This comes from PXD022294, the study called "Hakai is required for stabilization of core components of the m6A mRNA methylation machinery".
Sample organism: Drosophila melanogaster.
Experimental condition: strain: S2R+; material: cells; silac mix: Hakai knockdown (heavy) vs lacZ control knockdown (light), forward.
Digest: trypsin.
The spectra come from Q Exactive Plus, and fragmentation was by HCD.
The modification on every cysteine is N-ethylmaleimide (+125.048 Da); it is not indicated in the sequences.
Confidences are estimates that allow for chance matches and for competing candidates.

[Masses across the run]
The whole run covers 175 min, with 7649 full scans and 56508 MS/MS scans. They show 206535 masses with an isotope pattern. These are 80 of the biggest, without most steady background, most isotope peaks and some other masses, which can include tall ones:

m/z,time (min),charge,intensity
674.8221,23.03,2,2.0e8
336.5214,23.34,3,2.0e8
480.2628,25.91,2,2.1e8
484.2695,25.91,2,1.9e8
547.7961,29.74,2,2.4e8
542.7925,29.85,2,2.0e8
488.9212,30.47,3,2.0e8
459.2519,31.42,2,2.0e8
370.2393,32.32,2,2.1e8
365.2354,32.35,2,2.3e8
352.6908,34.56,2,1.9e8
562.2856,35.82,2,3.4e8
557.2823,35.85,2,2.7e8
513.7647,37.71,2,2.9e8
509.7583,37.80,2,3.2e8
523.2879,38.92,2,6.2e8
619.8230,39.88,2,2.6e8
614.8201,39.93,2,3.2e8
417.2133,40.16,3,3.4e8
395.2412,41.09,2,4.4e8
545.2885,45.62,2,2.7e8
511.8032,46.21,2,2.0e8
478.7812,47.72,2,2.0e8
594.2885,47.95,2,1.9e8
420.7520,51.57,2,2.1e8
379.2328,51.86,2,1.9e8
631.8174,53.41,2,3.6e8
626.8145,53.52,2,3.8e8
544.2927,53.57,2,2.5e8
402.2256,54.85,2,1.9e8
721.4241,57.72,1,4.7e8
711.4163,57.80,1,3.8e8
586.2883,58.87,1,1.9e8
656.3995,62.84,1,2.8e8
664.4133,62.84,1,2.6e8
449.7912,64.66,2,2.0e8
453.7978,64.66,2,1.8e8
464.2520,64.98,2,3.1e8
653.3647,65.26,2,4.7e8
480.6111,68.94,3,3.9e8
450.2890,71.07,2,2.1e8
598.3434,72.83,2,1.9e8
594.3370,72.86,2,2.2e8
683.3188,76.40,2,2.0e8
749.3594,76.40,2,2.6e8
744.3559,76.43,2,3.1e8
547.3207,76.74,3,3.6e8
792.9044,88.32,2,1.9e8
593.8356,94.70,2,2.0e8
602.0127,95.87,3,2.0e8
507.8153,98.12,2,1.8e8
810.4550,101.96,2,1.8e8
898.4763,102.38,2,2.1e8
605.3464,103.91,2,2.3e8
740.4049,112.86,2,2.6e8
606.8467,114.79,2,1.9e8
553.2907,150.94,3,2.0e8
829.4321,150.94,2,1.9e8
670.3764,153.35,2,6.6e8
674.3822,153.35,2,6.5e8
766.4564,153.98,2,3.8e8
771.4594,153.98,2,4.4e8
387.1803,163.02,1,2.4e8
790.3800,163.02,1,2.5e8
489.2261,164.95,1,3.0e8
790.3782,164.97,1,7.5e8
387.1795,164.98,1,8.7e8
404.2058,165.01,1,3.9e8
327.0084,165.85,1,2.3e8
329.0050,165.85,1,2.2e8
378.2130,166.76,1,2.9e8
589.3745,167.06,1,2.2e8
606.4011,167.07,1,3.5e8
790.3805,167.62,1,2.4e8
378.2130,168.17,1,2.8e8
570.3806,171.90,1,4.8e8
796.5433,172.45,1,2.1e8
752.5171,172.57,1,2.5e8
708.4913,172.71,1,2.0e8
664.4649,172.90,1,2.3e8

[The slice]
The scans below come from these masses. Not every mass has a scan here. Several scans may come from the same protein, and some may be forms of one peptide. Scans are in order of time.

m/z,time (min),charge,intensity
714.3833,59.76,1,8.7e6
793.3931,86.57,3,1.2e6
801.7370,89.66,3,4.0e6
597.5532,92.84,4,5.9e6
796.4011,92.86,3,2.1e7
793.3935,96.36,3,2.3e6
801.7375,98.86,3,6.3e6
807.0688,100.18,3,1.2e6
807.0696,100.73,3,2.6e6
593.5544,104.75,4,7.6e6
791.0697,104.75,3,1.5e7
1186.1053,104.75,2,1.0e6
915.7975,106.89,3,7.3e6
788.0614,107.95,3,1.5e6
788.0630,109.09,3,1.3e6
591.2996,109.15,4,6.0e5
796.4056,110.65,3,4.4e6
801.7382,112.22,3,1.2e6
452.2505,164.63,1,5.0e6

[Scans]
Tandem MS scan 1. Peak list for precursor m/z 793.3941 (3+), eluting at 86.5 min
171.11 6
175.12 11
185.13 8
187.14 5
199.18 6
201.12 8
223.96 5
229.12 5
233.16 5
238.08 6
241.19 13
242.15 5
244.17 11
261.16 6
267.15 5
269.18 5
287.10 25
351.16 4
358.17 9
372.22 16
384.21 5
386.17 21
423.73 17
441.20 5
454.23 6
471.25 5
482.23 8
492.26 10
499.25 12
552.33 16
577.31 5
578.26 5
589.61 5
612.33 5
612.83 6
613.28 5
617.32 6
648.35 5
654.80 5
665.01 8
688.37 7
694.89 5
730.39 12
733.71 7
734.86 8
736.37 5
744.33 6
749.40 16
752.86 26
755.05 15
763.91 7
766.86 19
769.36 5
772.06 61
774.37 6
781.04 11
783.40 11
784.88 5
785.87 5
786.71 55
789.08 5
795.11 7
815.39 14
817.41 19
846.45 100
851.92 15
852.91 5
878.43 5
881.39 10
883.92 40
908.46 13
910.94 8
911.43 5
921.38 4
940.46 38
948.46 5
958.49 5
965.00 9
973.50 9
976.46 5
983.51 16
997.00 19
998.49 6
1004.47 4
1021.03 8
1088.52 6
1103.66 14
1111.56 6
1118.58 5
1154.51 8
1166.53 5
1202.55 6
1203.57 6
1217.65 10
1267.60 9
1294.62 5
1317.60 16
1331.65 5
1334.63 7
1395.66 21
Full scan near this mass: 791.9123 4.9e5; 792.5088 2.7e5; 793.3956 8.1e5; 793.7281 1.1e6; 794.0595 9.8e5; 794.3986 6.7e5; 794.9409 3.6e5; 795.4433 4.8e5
Assigned peaks:
y1 175.12
y5 577.31
y6 648.35
y8 846.45
y8++ 423.73
y9 983.51
y9++ 492.26
y11++ 612.83
y15++ 883.92
y16++ 940.46
y17++ 997.00
y20+++ 755.05
b3 287.10
b4 386.17
b5 499.25
b6 612.33
b7 749.40
b10 1154.51
b11 1267.60
b12 1395.66
b13++ 766.86
b14++ 815.39
y15-CH4SO++ 851.92
y16-CH4SO++ 908.46
y17-CH4SO++ 965.00
b5-NH3 482.23
b12-CH4SO 1331.65
a4 358.17
p-CH4SO+++ 772.06
Top hit: DGNVLLHEM(+15.99)Q(+0.98)IQHPTASMIAR (0.98)
From: Chaperonin containing TCP1 subunit 6 (CCT6, Q9VXQ5)

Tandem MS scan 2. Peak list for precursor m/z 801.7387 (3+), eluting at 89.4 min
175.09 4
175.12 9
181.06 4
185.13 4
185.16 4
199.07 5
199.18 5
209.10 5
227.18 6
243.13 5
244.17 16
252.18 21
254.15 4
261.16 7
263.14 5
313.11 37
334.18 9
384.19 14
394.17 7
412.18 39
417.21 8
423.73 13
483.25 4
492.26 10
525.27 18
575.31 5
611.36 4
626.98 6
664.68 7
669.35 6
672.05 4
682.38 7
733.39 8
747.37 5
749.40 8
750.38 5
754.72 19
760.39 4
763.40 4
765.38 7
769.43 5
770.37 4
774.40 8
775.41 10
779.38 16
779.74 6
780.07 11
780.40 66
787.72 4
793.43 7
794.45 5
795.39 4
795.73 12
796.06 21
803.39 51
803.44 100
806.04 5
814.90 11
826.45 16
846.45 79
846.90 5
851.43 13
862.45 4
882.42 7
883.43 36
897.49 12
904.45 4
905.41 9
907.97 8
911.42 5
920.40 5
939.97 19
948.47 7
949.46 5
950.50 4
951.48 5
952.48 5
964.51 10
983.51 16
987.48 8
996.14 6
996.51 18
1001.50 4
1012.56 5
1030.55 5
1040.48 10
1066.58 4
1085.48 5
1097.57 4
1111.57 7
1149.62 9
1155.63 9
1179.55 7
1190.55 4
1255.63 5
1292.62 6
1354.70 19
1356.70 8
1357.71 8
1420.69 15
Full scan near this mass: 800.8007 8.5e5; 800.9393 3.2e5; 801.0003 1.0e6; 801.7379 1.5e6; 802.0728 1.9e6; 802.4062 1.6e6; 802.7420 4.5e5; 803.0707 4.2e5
Compared with scan 1, the neutral mass is about 25.03 Da heavier. Shared peaks include scan 1's y1, y8, y8++, y9 and y9++. Shifted by that mass, divided by the ion's charge: that scan's b10 to 1179.55, b11 to 1292.62, b12 to 1420.69, b13++ to 779.38.
Assigned peaks:
y1 175.12
y7 749.40
y8 846.45
y8++ 423.73
y9 983.51
y9++ 492.26
y10 1111.57
y13++ 750.38
y14++ 814.90
y15++ 883.43
y16++ 939.97
y17++ 996.51
y20+++ 754.72
b2 199.07
b3 313.11
b4 412.18
b5 525.27
b7 775.41
b8 904.45
b10 1179.55
b11 1292.62
b12 1420.69
b13++ 779.38
y9-H2O++ 483.25
y15-CH4SO++ 851.43
y16-CH4SO++ 907.97
y17-CH4SO++ 964.51
b2-H2O 181.06
b4-H2O 394.17
b9-CH4SO 987.48
b12-CH4SO 1356.70
b13-H2O++ 770.37
a4 384.19
p-CH4SO+++ 780.40
p-H2O+++ 795.73
p-NH3+++ 796.06
b12-CH4SO iso1 1357.71
Top hit: (+26.02)-DGNVLLHEM(+15.99)QIQHPTASMIAR (0.75)
From: Chaperonin containing TCP1 subunit 6 (CCT6, Q9VXQ5), if the peptide is right

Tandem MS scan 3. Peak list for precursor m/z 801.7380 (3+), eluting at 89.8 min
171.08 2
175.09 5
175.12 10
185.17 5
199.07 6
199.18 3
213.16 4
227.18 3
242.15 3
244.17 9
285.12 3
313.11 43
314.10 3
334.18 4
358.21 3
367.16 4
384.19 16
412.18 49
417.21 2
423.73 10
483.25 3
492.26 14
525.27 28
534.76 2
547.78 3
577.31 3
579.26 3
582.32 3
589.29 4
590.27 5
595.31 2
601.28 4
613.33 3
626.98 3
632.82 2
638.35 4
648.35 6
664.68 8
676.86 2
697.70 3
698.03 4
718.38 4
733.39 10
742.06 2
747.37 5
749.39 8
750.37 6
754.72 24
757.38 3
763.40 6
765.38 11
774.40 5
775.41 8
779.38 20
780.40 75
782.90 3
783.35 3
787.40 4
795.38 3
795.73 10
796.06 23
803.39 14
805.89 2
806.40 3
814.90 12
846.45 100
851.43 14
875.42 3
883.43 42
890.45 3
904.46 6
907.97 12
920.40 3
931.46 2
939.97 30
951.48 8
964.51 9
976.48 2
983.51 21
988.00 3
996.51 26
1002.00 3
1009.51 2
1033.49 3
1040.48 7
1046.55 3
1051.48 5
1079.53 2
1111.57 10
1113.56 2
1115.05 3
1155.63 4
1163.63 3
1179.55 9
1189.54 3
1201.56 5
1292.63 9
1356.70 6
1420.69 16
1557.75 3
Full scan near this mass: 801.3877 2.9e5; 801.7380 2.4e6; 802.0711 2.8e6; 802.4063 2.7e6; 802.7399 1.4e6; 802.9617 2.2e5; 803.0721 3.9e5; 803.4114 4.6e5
Against scan 1, this peptide measures about 25.03 Da heavier. Shared peaks include scan 1's y1, y5, y6, y8, y8++, y9 and y9++. Moved by the same mass, divided by the ion's charge: scan 1's b10 to 1179.55, b11 to 1292.63, b12 to 1420.69, b13++ to 779.38.
Assigned peaks:
y1 175.12
y5 577.31
y6 648.35
y7 749.39
y8 846.45
y8++ 423.73
y9 983.51
y9++ 492.26
y10 1111.57
y12++ 676.86
y13++ 750.37
y14++ 814.90
y15++ 883.43
y16++ 939.97
y17++ 996.51
y18+++ 697.70
y20+++ 754.72
b2 199.07
b3 313.11
b4 412.18
b5 525.27
b6 638.35
b7 775.41
b9 1051.48
b10 1179.55
b10++ 590.27
b11 1292.63
b12 1420.69
b13 1557.75
b13++ 779.38
b19++ 1079.53
b20++ 1115.05
y9-H2O++ 483.25
y10-NH3++ 547.78
y13-CH4SO++ 718.38
y14-CH4SO++ 782.90
y14-H2O++ 805.89
y15-CH4SO++ 851.43
y16-CH4SO++ 907.97
y16-NH3++ 931.46
y17-CH4SO++ 964.51
y17-NH3++ 988.00
b12-CH4SO 1356.70
a2 171.08
a3 285.12
a4 384.19
p-CH4SO+++ 780.40
p-H2O+++ 795.73
p-NH3+++ 796.06
int. VL-CO 185.17
int. LL-CO 199.18
int. VL 213.16
int. LL 227.18
int. QI 242.15
y18+++ iso1 698.03
y14-H2O++ iso1 806.40
Top hit: (+26.02)-DGNVLLHEM(+15.99)QIQHPTASMIAR (0.80)
From: Chaperonin containing TCP1 subunit 6 (CCT6, Q9VXQ5), if the peptide is right

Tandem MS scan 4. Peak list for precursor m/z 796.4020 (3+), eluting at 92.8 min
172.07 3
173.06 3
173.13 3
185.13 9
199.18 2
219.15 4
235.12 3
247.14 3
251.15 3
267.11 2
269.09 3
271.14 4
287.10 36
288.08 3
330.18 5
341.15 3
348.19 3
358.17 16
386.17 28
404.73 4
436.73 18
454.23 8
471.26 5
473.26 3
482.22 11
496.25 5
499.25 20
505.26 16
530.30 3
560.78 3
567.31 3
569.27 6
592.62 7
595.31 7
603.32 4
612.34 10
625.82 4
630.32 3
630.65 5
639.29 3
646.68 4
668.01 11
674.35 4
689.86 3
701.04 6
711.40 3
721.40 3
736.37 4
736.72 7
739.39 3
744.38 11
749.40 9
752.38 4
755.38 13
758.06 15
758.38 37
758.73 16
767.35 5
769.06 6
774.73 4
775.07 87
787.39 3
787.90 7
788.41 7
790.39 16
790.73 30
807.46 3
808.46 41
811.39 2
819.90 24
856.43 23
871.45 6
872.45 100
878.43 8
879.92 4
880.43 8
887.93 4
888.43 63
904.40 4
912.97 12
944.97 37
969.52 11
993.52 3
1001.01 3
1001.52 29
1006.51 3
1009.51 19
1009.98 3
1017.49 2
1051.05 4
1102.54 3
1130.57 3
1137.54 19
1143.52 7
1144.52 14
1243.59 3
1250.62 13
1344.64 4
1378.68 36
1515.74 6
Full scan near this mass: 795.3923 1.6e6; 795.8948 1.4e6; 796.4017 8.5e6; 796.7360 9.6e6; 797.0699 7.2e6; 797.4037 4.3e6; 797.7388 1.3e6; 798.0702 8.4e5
Relative to scan 1, this peptide measures about 9.02 Da heavier. Shared peaks include scan 1's b3, b4, b5, b6 and b7. Moved by the same mass, divided by the ion's charge: scan 1's y15++ to 888.43, y16++ to 944.97, y17++ to 1001.52, y20+++ to 758.06.
Assigned peaks:
y1 185.13
y5 603.32
y6 674.35
y8 872.45
y8++ 436.73
y9 1009.51
y9++ 505.26
y12++ 689.86
y13++ 755.38
y14++ 819.90
y15++ 888.43
y16++ 944.97
y17++ 1001.52
y18++ 1051.05
y18+++ 701.04
y20+++ 758.06
b2 173.06
b3 287.10
b4 386.17
b5 499.25
b6 612.34
b7 749.40
b8 878.43
b10 1137.54
b10++ 569.27
b11 1250.62
b11++ 625.82
b12 1378.68
b13 1515.74
b13++ 758.38
b18++ 1009.98
y7-CH4SO 711.40
y8-CH4SO 808.46
y8-CH4SO++ 404.73
y9-CH4SO++ 473.26
y9-H2O++ 496.25
y10-NH3++ 560.78
y14-CH4SO++ 787.90
y14-NH3++ 811.39
y15-CH4SO++ 856.43
y15-NH3++ 879.92
y16-CH4SO++ 912.97
y17-CH4SO++ 969.52
b3-H2O 269.09
b5-NH3 482.22
b6-NH3 595.31
a4 358.17
a5 471.26
a7 721.40
p-CH4SO+++ 775.07
p-H2O+++ 790.39
p-NH3+++ 790.73
int. GN 172.07
int. HP 235.12
int. LH 251.15
int. HE 267.11
int. GNV 271.14
y14-CH4SO++ iso1 788.41
y15-NH3++ iso1 880.43
Top hit: DGNVLLHEMQIQHPTASM(+15.99)IAR(+10.01) (0.99)
From: Chaperonin containing TCP1 subunit 6 (CCT6, Q9VXQ5)

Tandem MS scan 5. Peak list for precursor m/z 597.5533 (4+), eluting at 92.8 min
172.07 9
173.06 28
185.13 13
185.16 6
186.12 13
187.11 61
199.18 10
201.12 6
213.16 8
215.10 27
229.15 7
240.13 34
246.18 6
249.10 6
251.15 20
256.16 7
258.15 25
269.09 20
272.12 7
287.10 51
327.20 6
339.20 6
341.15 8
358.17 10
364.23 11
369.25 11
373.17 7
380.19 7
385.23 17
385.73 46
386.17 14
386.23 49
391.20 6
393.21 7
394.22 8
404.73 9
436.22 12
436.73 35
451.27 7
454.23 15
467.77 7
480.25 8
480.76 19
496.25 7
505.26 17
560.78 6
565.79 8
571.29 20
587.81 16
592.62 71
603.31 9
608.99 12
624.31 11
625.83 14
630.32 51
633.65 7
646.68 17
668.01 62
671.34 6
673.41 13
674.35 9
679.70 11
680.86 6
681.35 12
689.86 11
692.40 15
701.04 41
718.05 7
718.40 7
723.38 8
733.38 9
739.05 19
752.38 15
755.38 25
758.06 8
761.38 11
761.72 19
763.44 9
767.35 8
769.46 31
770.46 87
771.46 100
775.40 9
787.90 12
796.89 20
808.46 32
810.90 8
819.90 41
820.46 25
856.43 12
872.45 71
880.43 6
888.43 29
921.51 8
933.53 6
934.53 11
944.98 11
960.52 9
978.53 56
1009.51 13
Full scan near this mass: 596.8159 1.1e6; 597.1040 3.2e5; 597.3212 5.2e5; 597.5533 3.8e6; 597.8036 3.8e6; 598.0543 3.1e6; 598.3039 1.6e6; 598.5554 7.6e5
Same neutral mass as scan 4, in a different charge state and at about the same time. Shared peaks include scan 4's y9++, y12++, y13++, y14++, y15++, y16++, y18+++ and y20+++.
Assigned peaks:
y1 185.13
y2 256.16
y3 369.25
y5 603.31
y6 674.35
y7 775.40
y8 872.45
y8++ 436.73
y9 1009.51
y9++ 505.26
y11++ 625.83
y12++ 689.86
y13++ 755.38
y14++ 819.90
y15++ 888.43
y15+++ 592.62
y16++ 944.98
y16+++ 630.32
y17+++ 668.01
y18+++ 701.04
y19+++ 739.05
y20+++ 758.06
b2 173.06
b3 287.10
b4 386.17
y8-CH4SO 808.46
y8-CH4SO++ 404.73
y9-H2O++ 496.25
y10-NH3++ 560.78
y12-H2O++ 680.86
y12-NH3++ 681.35
y13-CH4SO++ 723.38
y14-CH4SO++ 787.90
y14-H2O++ 810.90
y15-CH4SO++ 856.43
b3-H2O 269.09
a4 358.17
int. NVL 327.20
int. LLH 364.23
int. LHE 380.19
Top hit: DGNVLLHEMQIQHPTASM(+15.99)IAR(+10.01) (0.99)
From: Chaperonin containing TCP1 subunit 6 (CCT6, Q9VXQ5)

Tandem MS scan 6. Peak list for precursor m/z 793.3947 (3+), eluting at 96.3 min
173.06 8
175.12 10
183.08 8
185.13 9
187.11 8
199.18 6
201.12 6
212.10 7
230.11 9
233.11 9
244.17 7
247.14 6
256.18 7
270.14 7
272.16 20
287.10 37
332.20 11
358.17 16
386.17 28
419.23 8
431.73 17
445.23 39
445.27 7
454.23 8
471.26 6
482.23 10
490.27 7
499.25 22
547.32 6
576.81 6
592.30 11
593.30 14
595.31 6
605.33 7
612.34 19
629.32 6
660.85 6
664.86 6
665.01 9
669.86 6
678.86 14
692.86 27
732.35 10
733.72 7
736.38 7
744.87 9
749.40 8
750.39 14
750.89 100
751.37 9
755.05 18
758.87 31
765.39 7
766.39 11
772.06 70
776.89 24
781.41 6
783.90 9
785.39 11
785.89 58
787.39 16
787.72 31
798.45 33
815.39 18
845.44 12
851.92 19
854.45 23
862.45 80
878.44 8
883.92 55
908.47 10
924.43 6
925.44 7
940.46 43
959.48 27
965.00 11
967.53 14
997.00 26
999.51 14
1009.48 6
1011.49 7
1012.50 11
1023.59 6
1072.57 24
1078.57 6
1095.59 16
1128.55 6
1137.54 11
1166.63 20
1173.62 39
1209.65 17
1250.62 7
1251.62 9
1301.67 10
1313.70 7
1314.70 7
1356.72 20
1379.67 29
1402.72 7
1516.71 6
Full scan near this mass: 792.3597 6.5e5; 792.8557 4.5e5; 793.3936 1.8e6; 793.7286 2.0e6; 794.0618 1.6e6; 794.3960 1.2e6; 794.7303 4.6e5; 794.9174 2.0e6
Same precursor as scan 1, but 10 min later. A modification may sit on another residue here, which would move the fragments between the two sites. Recurring here: that scan's b5, b6, b7, y1, y15++, y16++, y17++ and y20+++.
Assigned peaks:
y1 175.12
y7 765.39
y8 862.45
y8++ 431.73
y9 999.51
y10 1128.55
y14++ 815.39
y15++ 883.92
y16++ 940.46
y17++ 997.00
y20+++ 755.05
b2 173.06
b3 287.10
b4 386.17
b5 499.25
b6 612.34
b7 749.40
b8 878.44
b9 1009.48
b10 1137.54
b11 1250.62
b12 1379.67
b13 1516.71
b13++ 758.87
y8-CH4SO 798.45
y15-CH4SO++ 851.92
y16-CH4SO++ 908.47
y17-CH4SO++ 965.00
b5-NH3 482.23
b6-NH3 595.31
a4 358.17
a5 471.26
p-CH4SO+++ 772.06
p-H2O+++ 787.39
p-NH3+++ 787.72
int. PTA 270.14
b11 iso1 1251.62
Top hit: DGNVLLHEMQIQ(+0.98)HPTASM(+15.99)IAR (0.99)
From: Chaperonin containing TCP1 subunit 6 (CCT6, Q9VXQ5)

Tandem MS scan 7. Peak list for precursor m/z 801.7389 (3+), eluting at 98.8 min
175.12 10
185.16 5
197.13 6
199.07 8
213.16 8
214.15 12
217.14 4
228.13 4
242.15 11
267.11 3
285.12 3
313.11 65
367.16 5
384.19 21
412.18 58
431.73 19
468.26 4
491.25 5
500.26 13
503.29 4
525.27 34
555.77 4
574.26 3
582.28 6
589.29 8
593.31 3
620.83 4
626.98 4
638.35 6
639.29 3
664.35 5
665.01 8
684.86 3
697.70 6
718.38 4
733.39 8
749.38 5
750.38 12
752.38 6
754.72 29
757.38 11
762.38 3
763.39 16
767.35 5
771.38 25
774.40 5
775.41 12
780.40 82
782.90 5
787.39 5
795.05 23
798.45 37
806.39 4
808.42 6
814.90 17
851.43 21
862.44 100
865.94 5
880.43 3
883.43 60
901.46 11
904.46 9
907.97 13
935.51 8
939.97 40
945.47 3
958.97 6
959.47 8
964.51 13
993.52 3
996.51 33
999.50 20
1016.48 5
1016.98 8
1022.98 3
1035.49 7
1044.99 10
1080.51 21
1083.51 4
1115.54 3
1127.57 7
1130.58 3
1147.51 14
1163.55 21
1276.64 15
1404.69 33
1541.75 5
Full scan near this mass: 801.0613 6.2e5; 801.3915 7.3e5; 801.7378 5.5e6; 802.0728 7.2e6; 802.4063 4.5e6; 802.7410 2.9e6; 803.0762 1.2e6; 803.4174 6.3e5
Compared with scan 6, the neutral mass is about 25.03 Da heavier. The peaks in common include scan 6's y1, y8, y8++ and y9. Moved by the same mass, divided by the ion's charge: scan 6's b12 to 1404.69, b13 to 1541.75, b13++ to 771.38.
Assigned peaks:
y1 175.12
y5 593.31
y6 664.35
y8 862.44
y8++ 431.73
y9 999.50
y9++ 500.26
y10 1127.57
y11++ 620.83
y12++ 684.86
y13++ 750.38
y14++ 814.90
y15++ 883.43
y16++ 939.97
y17++ 996.51
y18+++ 697.70
y20+++ 754.72
b2 199.07
b3 313.11
b4 412.18
b5 525.27
b6 638.35
b7 775.41
b9 1035.49
b10 1163.55
b10++ 582.28
b11 1276.64
b12 1404.69
b13 1541.75
b13++ 771.38
b18++ 1022.98
y8-CH4SO 798.45
y9-CH4SO 935.51
y9-CH4SO++ 468.26
y9-H2O++ 491.25
y10-NH3++ 555.77
y13-CH4SO++ 718.38
y14-CH4SO++ 782.90
y15-CH4SO++ 851.43
y16-CH4SO++ 907.97
y17-CH4SO++ 964.51
b13-H2O++ 762.38
a3 285.12
a4 384.19
p-CH4SO+++ 780.40
int. VL-CO 185.16
int. VL 213.16
int. QI-CO 214.15
int. QI 242.15
int. HE 267.11
Top hit: (+26.02)-DGNVLLHEMQIQHPTASM(+15.99)IAR (0.70)
From: Chaperonin containing TCP1 subunit 6 (CCT6, Q9VXQ5), if the peptide is right

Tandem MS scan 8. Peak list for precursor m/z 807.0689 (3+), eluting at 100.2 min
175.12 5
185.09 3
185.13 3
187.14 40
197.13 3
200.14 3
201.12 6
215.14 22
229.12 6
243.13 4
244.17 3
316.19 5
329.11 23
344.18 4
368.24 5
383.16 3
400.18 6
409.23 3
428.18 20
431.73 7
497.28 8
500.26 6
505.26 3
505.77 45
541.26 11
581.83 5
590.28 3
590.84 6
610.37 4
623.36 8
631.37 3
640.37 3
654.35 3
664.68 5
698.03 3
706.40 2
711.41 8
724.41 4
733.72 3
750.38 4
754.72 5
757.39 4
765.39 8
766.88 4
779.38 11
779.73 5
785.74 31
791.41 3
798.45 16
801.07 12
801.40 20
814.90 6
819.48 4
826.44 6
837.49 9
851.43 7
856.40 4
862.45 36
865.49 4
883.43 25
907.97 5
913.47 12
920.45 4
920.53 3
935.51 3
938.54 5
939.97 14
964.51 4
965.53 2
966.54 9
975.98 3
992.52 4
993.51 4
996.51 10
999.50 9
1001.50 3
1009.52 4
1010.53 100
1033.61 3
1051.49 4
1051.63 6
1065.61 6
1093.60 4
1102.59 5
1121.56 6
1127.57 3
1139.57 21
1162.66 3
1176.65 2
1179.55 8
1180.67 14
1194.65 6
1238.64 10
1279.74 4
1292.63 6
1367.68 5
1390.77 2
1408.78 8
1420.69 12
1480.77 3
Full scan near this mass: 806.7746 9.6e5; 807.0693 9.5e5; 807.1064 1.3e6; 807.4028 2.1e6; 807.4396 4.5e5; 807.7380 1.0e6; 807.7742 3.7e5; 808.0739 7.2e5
Assigned peaks:
y1 175.12
y7 765.39
y8 862.45
y8++ 431.73
y9 999.50
y9++ 500.26
y10 1127.57
y13++ 750.38
y14++ 814.90
y15++ 883.43
y16++ 939.97
y17++ 996.51
y20+++ 754.72
b3 329.11
b4 428.18
b5 541.26
b6 654.35
b7 791.41
b8 920.45
b9 1051.49
b10 1179.55
b10++ 590.28
b11 1292.63
b12 1420.69
b13++ 779.38
y8-CH4SO 798.45
y9-CH4SO 935.51
y11-CH4SO 1176.65
y15-CH4SO++ 851.43
y16-CH4SO++ 907.97
a4 400.18
p-CH4SO+++ 785.74
p-H2O+++ 801.07
p-NH3+++ 801.40
Top hit: (+42.01)-DGNVLLHEMQIQHPTASM(+15.99)IAR (0.45)
From: Chaperonin containing TCP1 subunit 6 (CCT6, Q9VXQ5), if the peptide is right

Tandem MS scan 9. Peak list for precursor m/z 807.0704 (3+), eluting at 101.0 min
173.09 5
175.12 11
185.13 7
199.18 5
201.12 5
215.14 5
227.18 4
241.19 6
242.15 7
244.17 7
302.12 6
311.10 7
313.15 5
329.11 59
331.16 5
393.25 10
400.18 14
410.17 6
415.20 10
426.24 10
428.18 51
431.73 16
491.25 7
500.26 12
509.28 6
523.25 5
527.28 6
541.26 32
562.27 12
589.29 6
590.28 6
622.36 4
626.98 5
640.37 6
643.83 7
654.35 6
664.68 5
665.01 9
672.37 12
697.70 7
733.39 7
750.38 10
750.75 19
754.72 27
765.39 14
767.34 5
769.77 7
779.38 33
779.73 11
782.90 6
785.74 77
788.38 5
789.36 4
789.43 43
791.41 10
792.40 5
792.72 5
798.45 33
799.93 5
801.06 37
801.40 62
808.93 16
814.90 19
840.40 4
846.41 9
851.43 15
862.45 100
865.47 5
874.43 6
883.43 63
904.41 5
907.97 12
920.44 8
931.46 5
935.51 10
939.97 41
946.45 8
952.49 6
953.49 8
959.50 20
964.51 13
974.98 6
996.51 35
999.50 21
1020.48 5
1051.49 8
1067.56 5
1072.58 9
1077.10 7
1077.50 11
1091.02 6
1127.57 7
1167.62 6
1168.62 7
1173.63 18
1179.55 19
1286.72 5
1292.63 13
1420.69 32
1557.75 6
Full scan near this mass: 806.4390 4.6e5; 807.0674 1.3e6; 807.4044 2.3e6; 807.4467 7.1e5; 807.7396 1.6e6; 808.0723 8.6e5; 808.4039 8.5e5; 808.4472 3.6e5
Assigned peaks: no ion series assigned
Top hit: none found

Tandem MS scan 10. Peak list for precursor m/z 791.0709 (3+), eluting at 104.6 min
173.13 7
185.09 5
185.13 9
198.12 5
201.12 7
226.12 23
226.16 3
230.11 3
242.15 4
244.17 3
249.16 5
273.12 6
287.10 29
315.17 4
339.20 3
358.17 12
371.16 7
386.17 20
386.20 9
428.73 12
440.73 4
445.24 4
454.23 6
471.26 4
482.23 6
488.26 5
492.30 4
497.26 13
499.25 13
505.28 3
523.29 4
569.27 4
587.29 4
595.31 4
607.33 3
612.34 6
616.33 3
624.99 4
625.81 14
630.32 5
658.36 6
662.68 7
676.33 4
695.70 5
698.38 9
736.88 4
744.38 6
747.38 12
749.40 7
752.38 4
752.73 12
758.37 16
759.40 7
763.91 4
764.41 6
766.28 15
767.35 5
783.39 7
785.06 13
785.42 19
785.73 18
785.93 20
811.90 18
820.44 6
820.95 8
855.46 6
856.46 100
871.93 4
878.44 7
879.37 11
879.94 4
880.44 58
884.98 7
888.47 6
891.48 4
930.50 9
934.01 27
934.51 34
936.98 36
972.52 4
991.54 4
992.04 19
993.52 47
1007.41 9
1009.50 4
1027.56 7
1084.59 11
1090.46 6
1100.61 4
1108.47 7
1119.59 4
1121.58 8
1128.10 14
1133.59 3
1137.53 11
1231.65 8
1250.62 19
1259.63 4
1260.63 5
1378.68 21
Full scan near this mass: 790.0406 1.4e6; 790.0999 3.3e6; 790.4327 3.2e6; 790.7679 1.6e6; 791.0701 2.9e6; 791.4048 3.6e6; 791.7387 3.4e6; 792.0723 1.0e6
Relative to scan 5, the neutral mass is about 15.99 Da lighter. Recurring here: scan 5's b3, b4 and y1. Shifted by that mass, divided by the ion's charge: scan 5's y6 to 658.36, y7 to 759.40, y8 to 856.46, y8++ to 428.73, y9 to 993.52.
Assigned peaks:
y1 185.13
y6 658.36
y7 759.40
y8 856.46
y8++ 428.73
y9 993.52
y9++ 497.26
y10 1121.58
y13++ 747.38
y14++ 811.90
y15++ 880.44
y16++ 936.98
y18+++ 695.70
y20+++ 752.73
b3 287.10
b4 386.17
b5 499.25
b6 612.34
b7 749.40
b8 878.44
b10 1137.53
b10++ 569.27
b11 1250.62
b11++ 625.81
b12 1378.68
b13++ 758.37
y9-H2O++ 488.26
y15-NH3++ 871.93
b5-NH3 482.23
b6-NH3 595.31
a4 358.17
a5 471.26
p-H2O+++ 785.06
int. QI 242.15
Top hit: DGNVLLHEMQIQHPTASMIAR(+10.01) (0.99)
From: Chaperonin containing TCP1 subunit 6 (CCT6, Q9VXQ5)

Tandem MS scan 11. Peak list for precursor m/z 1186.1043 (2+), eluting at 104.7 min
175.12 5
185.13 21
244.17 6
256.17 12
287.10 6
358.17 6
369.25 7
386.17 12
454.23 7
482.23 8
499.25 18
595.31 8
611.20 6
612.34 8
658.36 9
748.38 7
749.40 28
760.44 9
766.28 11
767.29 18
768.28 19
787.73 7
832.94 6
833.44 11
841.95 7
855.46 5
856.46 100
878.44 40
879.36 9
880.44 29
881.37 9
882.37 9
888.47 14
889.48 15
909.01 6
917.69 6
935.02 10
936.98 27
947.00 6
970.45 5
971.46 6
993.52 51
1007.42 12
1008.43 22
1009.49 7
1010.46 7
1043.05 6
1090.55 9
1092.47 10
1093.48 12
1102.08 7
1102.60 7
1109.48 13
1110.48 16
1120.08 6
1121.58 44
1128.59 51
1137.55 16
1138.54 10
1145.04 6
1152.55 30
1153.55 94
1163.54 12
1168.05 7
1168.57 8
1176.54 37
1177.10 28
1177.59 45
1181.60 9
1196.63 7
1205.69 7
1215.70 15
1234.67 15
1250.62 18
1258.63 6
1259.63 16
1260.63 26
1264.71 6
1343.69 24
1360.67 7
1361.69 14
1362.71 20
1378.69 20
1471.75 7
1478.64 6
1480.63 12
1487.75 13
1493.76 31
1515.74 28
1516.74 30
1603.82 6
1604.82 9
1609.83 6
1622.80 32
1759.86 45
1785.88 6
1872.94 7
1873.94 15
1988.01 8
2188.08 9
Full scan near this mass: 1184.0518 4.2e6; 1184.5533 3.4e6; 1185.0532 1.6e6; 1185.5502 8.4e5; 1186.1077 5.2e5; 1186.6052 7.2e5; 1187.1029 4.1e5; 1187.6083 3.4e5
The same neutral mass as scan 10, at another charge and at about the same time. The peaks in common include scan 10's b12, y1, y6, y8, y9, y10, y15++ and y16++.
Assigned peaks:
y1 185.13
y2 256.17
y3 369.25
y6 658.36
y8 856.46
y9 993.52
y10 1121.58
y11 1234.67
y12 1362.71
y13 1493.76
y14 1622.80
y15 1759.86
y15++ 880.44
y16 1872.94
y16++ 936.98
y18++ 1043.05
y20++ 1128.59
b3 287.10
b4 386.17
b5 499.25
b6 612.34
b7 749.40
b8 878.44
b9 1009.49
b10 1137.55
b11 1250.62
b12 1378.69
b13 1515.74
y20-NH3++ 1120.08
b5-NH3 482.23
b6-NH3 595.31
b12-H2O 1360.67
a4 358.17
a13 1487.75
p-H2O++ 1177.10
p-NH3++ 1177.59
b13 iso1 1516.74
y16 iso1 1873.94
Top hit: DGNVLLHEMQIQHPTASMIAR(+10.01) (0.99)
From: Chaperonin containing TCP1 subunit 6 (CCT6, Q9VXQ5)

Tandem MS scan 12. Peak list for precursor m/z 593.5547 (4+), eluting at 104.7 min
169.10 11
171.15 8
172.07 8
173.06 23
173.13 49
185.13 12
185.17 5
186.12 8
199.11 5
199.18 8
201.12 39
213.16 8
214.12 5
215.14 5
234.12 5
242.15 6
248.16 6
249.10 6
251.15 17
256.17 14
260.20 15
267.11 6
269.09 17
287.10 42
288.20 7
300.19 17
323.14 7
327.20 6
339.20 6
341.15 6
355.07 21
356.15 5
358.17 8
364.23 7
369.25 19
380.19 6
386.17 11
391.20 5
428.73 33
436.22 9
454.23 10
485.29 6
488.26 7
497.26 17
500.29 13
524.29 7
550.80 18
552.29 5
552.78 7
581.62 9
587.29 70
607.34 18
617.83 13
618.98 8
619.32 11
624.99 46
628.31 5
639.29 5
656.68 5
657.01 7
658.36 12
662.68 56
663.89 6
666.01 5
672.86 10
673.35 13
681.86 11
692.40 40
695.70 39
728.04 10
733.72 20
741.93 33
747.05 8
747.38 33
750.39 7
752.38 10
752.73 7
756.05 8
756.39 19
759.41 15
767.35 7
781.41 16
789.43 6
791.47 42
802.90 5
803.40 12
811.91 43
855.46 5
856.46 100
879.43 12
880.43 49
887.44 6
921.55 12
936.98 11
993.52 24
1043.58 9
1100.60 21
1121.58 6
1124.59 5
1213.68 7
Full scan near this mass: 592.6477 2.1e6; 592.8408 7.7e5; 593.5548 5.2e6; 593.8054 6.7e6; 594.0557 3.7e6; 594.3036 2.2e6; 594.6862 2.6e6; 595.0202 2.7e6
The same neutral mass as scan 10, in a different charge state and at about the same time. Shared peaks include that scan's y9++, y10, y13++, y14++, y15++, y16++, y18+++ and y20+++.
Assigned peaks:
y1 185.13
y2 256.17
y3 369.25
y4 500.29
y6 658.36
y7 759.41
y8 856.46
y8++ 428.73
y9 993.52
y9++ 497.26
y10 1121.58
y11++ 617.83
y12++ 681.86
y13++ 747.38
y14++ 811.91
y15++ 880.43
y15+++ 587.29
y16++ 936.98
y16+++ 624.99
y17+++ 662.68
y18+++ 695.70
y19+++ 733.72
y20+++ 752.73
b2 173.06
b3 287.10
b4 386.17
y9-H2O++ 488.26
y10-H2O++ 552.29
y10-NH3++ 552.78
y12-H2O++ 672.86
y12-NH3++ 673.35
y14-H2O++ 802.90
y14-NH3++ 803.40
b3-H2O 269.09
a4 358.17
int. GN 172.07
int. VL-CO 185.17
int. NV-CO 186.12
int. PT 199.11
int. VL 213.16
int. NV 214.12
int. QI 242.15
int. HE-H2O 249.10
int. LH 251.15
int. HE 267.11
int. NVL 327.20
int. LLH 364.23
int. LHE 380.19
Top hit: DGNVLLHEMQIQHPTASMIAR(+10.01) (0.99)
From: Chaperonin containing TCP1 subunit 6 (CCT6, Q9VXQ5)

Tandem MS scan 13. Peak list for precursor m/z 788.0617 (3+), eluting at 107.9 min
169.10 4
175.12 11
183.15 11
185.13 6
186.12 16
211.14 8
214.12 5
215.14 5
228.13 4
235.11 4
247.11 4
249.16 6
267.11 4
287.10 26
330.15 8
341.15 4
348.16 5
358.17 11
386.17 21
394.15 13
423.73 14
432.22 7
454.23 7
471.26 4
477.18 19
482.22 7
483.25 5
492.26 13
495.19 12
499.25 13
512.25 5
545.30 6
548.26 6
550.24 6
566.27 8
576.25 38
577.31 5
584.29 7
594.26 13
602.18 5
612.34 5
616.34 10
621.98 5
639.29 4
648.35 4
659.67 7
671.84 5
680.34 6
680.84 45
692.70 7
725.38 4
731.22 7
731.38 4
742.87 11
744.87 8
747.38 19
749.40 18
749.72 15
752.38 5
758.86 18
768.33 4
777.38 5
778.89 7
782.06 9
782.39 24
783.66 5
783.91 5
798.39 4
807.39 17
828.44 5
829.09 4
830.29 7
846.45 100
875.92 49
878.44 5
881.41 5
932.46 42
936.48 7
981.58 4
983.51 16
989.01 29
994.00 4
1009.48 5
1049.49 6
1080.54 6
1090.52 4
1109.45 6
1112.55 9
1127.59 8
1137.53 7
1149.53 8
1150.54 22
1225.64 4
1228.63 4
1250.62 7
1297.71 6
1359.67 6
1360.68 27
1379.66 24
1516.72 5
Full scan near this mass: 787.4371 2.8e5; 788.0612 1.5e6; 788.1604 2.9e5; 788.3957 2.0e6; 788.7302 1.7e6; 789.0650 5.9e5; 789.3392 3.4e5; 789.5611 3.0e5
Against scan 1, the neutral mass is about 16.00 Da lighter. Shared peaks include scan 1's b7, y1, y5, y6, y8, y8++, y9 and y9++. Shifted by that mass, divided by the ion's charge: scan 1's b12 to 1379.66, b13++ to 758.86, b14++ to 807.39, y15++ to 875.92, y16++ to 932.46.
Assigned peaks:
y1 175.12
y5 577.31
y6 648.35
y8 846.45
y8++ 423.73
y9 983.51
y9++ 492.26
y10 1112.55
y11 1225.64
y13++ 742.87
y15++ 875.92
y16++ 932.46
y17++ 989.01
y18+++ 692.70
y20+++ 749.72
b3 287.10
b4 386.17
b5 499.25
b6 612.34
b7 749.40
b8 878.44
b9 1009.48
b10 1137.53
b11 1250.62
b12 1379.66
b13 1516.72
b13++ 758.86
b14++ 807.39
y8-H2O 828.44
y9-H2O++ 483.25
b5-NH3 482.22
b7-H2O 731.38
b14-H2O++ 798.39
a4 358.17
a5 471.26
p-H2O+++ 782.06
p-NH3+++ 782.39
int. NV-CO 186.12
int. NV 214.12
int. HE 267.11
Top hit: DGNVLLHEMQIQ(+0.98)HPTASMIAR (0.99)
From: Chaperonin containing TCP1 subunit 6 (CCT6, Q9VXQ5)

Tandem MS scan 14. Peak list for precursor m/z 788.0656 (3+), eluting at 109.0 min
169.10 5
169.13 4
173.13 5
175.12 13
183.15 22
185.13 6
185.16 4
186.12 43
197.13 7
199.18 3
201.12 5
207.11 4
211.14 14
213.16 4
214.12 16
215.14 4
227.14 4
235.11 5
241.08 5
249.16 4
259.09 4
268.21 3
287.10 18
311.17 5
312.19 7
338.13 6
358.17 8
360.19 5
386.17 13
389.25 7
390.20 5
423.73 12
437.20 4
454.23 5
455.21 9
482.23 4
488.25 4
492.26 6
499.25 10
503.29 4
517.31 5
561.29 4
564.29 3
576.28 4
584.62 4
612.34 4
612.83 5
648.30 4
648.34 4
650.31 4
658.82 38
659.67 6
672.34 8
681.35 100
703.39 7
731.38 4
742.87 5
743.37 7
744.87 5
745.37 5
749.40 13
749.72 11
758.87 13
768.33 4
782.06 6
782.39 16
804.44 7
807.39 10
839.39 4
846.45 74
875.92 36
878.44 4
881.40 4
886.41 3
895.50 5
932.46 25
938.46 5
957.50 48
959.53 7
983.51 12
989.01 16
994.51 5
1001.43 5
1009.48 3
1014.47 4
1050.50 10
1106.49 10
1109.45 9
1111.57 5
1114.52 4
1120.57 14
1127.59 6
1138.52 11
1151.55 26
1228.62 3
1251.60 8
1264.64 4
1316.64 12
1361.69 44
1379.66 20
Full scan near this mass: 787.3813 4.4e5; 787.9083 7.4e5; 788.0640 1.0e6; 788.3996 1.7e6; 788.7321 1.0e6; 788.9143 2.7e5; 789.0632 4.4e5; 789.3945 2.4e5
Same precursor as scan 13. A modification may sit on another residue here, which would move the fragments between the two sites. Shared peaks include scan 13's y8++, y9, y9++, y13++, y15++, y16++, y17++ and y20+++.
Assigned peaks:
y1 175.12
y6 648.34
y8 846.45
y8++ 423.73
y9 983.51
y9++ 492.26
y10 1111.57
y11++ 612.83
y13++ 742.87
y15++ 875.92
y16++ 932.46
y17++ 989.01
y20+++ 749.72
b3 287.10
b4 386.17
b5 499.25
b6 612.34
b7 749.40
b8 878.44
b9 1009.48
b10 1138.52
b11 1251.60
b12 1379.66
b13++ 758.87
b14++ 807.39
b5-NH3 482.23
b7-H2O 731.38
b19-NH3++ 1050.50
a4 358.17
p-H2O+++ 782.06
p-NH3+++ 782.39
y13++ iso1 743.37
Top hit: DGNVLLHEMQ(+0.98)IQHPTASMIAR (0.98)
From: Chaperonin containing TCP1 subunit 6 (CCT6, Q9VXQ5)

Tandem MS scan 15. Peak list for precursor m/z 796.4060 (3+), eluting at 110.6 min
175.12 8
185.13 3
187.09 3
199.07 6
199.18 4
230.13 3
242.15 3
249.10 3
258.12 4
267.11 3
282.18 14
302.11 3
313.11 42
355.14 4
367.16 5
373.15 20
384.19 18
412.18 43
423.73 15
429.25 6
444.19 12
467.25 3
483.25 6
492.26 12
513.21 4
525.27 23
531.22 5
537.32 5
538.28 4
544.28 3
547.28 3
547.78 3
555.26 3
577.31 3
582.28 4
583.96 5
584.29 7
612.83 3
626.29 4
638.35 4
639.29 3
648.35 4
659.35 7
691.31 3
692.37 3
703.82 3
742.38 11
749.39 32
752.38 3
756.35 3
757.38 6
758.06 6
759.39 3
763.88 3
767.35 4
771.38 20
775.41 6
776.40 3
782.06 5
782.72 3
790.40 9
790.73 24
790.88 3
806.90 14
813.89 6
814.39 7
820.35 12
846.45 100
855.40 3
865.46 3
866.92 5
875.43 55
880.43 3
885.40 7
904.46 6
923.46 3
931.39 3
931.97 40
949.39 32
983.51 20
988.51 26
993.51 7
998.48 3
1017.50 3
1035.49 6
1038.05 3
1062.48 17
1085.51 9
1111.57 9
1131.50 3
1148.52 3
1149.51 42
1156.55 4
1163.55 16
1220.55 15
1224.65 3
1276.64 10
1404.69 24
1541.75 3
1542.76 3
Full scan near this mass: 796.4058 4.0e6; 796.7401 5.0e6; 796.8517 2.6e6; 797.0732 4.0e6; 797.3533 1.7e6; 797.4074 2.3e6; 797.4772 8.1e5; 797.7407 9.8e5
Relative to scan 14, this peptide measures about 25.02 Da heavier. The peaks in common include scan 14's y1, y6, y8, y8++, y9, y9++, y10 and y11++. Shifted by that mass, divided by the ion's charge: scan 14's b10 to 1163.55, b11 to 1276.64, b12 to 1404.69, b13++ to 771.38.
Assigned peaks:
y1 175.12
y5 577.31
y6 648.35
y7 749.39
y8 846.45
y8++ 423.73
y9 983.51
y9++ 492.26
y10 1111.57
y11 1224.65
y11++ 612.83
y13++ 742.38
y14++ 806.90
y15++ 875.43
y16++ 931.97
y17++ 988.51
y18++ 1038.05
y18+++ 692.37
b2 199.07
b3 313.11
b4 412.18
b5 525.27
b6 638.35
b7 775.41
b9 1035.49
b10 1163.55
b10++ 582.28
b11 1276.64
b12 1404.69
b13 1541.75
b13++ 771.38
y9-H2O++ 483.25
y10-H2O++ 547.28
y10-NH3++ 547.78
y15-NH3++ 866.92
y16-NH3++ 923.46
a4 384.19
p-H2O+++ 790.40
p-NH3+++ 790.73
int. IA 185.13
int. QI 242.15
int. HE-H2O 249.10
int. HE 267.11
b13 iso1 1542.76
Top hit: (+26.02)-DGNVLLHEMQIQHPTASMIAR (0.80)
From: Chaperonin containing TCP1 subunit 6 (CCT6, Q9VXQ5), if the peptide is right

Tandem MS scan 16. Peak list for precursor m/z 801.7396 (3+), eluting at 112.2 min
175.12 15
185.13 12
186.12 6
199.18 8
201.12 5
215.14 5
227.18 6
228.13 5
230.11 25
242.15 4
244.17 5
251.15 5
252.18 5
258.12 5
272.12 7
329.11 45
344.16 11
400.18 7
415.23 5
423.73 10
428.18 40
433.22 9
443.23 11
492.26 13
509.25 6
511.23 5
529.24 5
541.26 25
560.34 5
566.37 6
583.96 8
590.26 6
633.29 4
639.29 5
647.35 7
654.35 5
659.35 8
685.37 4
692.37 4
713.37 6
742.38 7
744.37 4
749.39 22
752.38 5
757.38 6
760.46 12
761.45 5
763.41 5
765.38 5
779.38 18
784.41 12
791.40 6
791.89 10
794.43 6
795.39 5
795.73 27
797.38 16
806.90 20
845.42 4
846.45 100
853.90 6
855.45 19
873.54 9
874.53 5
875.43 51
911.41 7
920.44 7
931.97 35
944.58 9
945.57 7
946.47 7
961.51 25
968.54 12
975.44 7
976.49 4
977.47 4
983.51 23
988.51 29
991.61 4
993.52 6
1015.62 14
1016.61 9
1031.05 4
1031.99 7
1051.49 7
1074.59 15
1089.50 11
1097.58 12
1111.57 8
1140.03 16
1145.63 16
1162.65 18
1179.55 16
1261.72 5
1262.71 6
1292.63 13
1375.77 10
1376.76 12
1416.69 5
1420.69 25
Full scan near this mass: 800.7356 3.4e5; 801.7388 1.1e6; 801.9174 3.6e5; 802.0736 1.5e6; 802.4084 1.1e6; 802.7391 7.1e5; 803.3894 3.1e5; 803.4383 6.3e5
Relative to scan 14, this peptide measures about 41.02 Da heavier. The peaks in common include scan 14's y1, y8, y8++, y9, y9++ and y10. Shifted by that mass, divided by the ion's charge: that scan's b10 to 1179.55, b11 to 1292.63, b12 to 1420.69, b13++ to 779.38.
Assigned peaks:
y1 175.12
y7 749.39
y8 846.45
y8++ 423.73
y9 983.51
y9++ 492.26
y10 1111.57
y13++ 742.38
y14++ 806.90
y15++ 875.43
y16++ 931.97
y17++ 988.51
y18+++ 692.37
b3 329.11
b4 428.18
b5 541.26
b6 654.35
b7 791.40
b8 920.44
b9 1051.49
b10 1179.55
b11 1292.63
b12 1420.69
b13++ 779.38
a4 400.18
a7 763.41
p-H2O+++ 795.73
int. IA 185.13
int. LL-CO 199.18
int. LL 227.18
int. QI 242.15
int. LH 251.15
Top hit: (+42.01)-DGNVLLHEMQIQHPTASMIAR (0.70)
From: Chaperonin containing TCP1 subunit 6 (CCT6, Q9VXQ5), if the peptide is right

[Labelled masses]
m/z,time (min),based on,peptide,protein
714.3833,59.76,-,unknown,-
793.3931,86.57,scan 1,DGNVLLHEM(+15.99)Q(+0.98)IQHPTASMIAR,CCT6
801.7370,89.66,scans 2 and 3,(+26.02)-DGNVLLHEM(+15.99)QIQHPTASMIAR (uncertain),"CCT6, if the peptide is right"
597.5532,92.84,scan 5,DGNVLLHEMQIQHPTASM(+15.99)IAR(+10.01),CCT6
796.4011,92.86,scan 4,DGNVLLHEMQIQHPTASM(+15.99)IAR(+10.01),CCT6
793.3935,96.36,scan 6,DGNVLLHEMQIQ(+0.98)HPTASM(+15.99)IAR,CCT6
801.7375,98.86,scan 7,(+26.02)-DGNVLLHEMQIQHPTASM(+15.99)IAR (uncertain),"CCT6, if the peptide is right"
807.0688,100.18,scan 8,(+42.01)-DGNVLLHEMQIQHPTASM(+15.99)IAR (only a guess),"CCT6, if the peptide is right"
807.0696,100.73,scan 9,unknown,-
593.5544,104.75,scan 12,DGNVLLHEMQIQHPTASMIAR(+10.01),CCT6
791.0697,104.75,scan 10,DGNVLLHEMQIQHPTASMIAR(+10.01),CCT6
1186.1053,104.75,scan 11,DGNVLLHEMQIQHPTASMIAR(+10.01),CCT6
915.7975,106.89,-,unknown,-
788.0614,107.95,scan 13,DGNVLLHEMQIQ(+0.98)HPTASMIAR,CCT6
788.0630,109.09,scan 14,DGNVLLHEMQ(+0.98)IQHPTASMIAR,CCT6
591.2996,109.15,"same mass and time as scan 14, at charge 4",DGNVLLHEMQ(+0.98)IQHPTASMIAR,CCT6
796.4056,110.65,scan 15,(+26.02)-DGNVLLHEMQIQHPTASMIAR (uncertain),"CCT6, if the peptide is right"
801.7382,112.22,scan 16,(+42.01)-DGNVLLHEMQIQHPTASMIAR (uncertain),"CCT6, if the peptide is right"
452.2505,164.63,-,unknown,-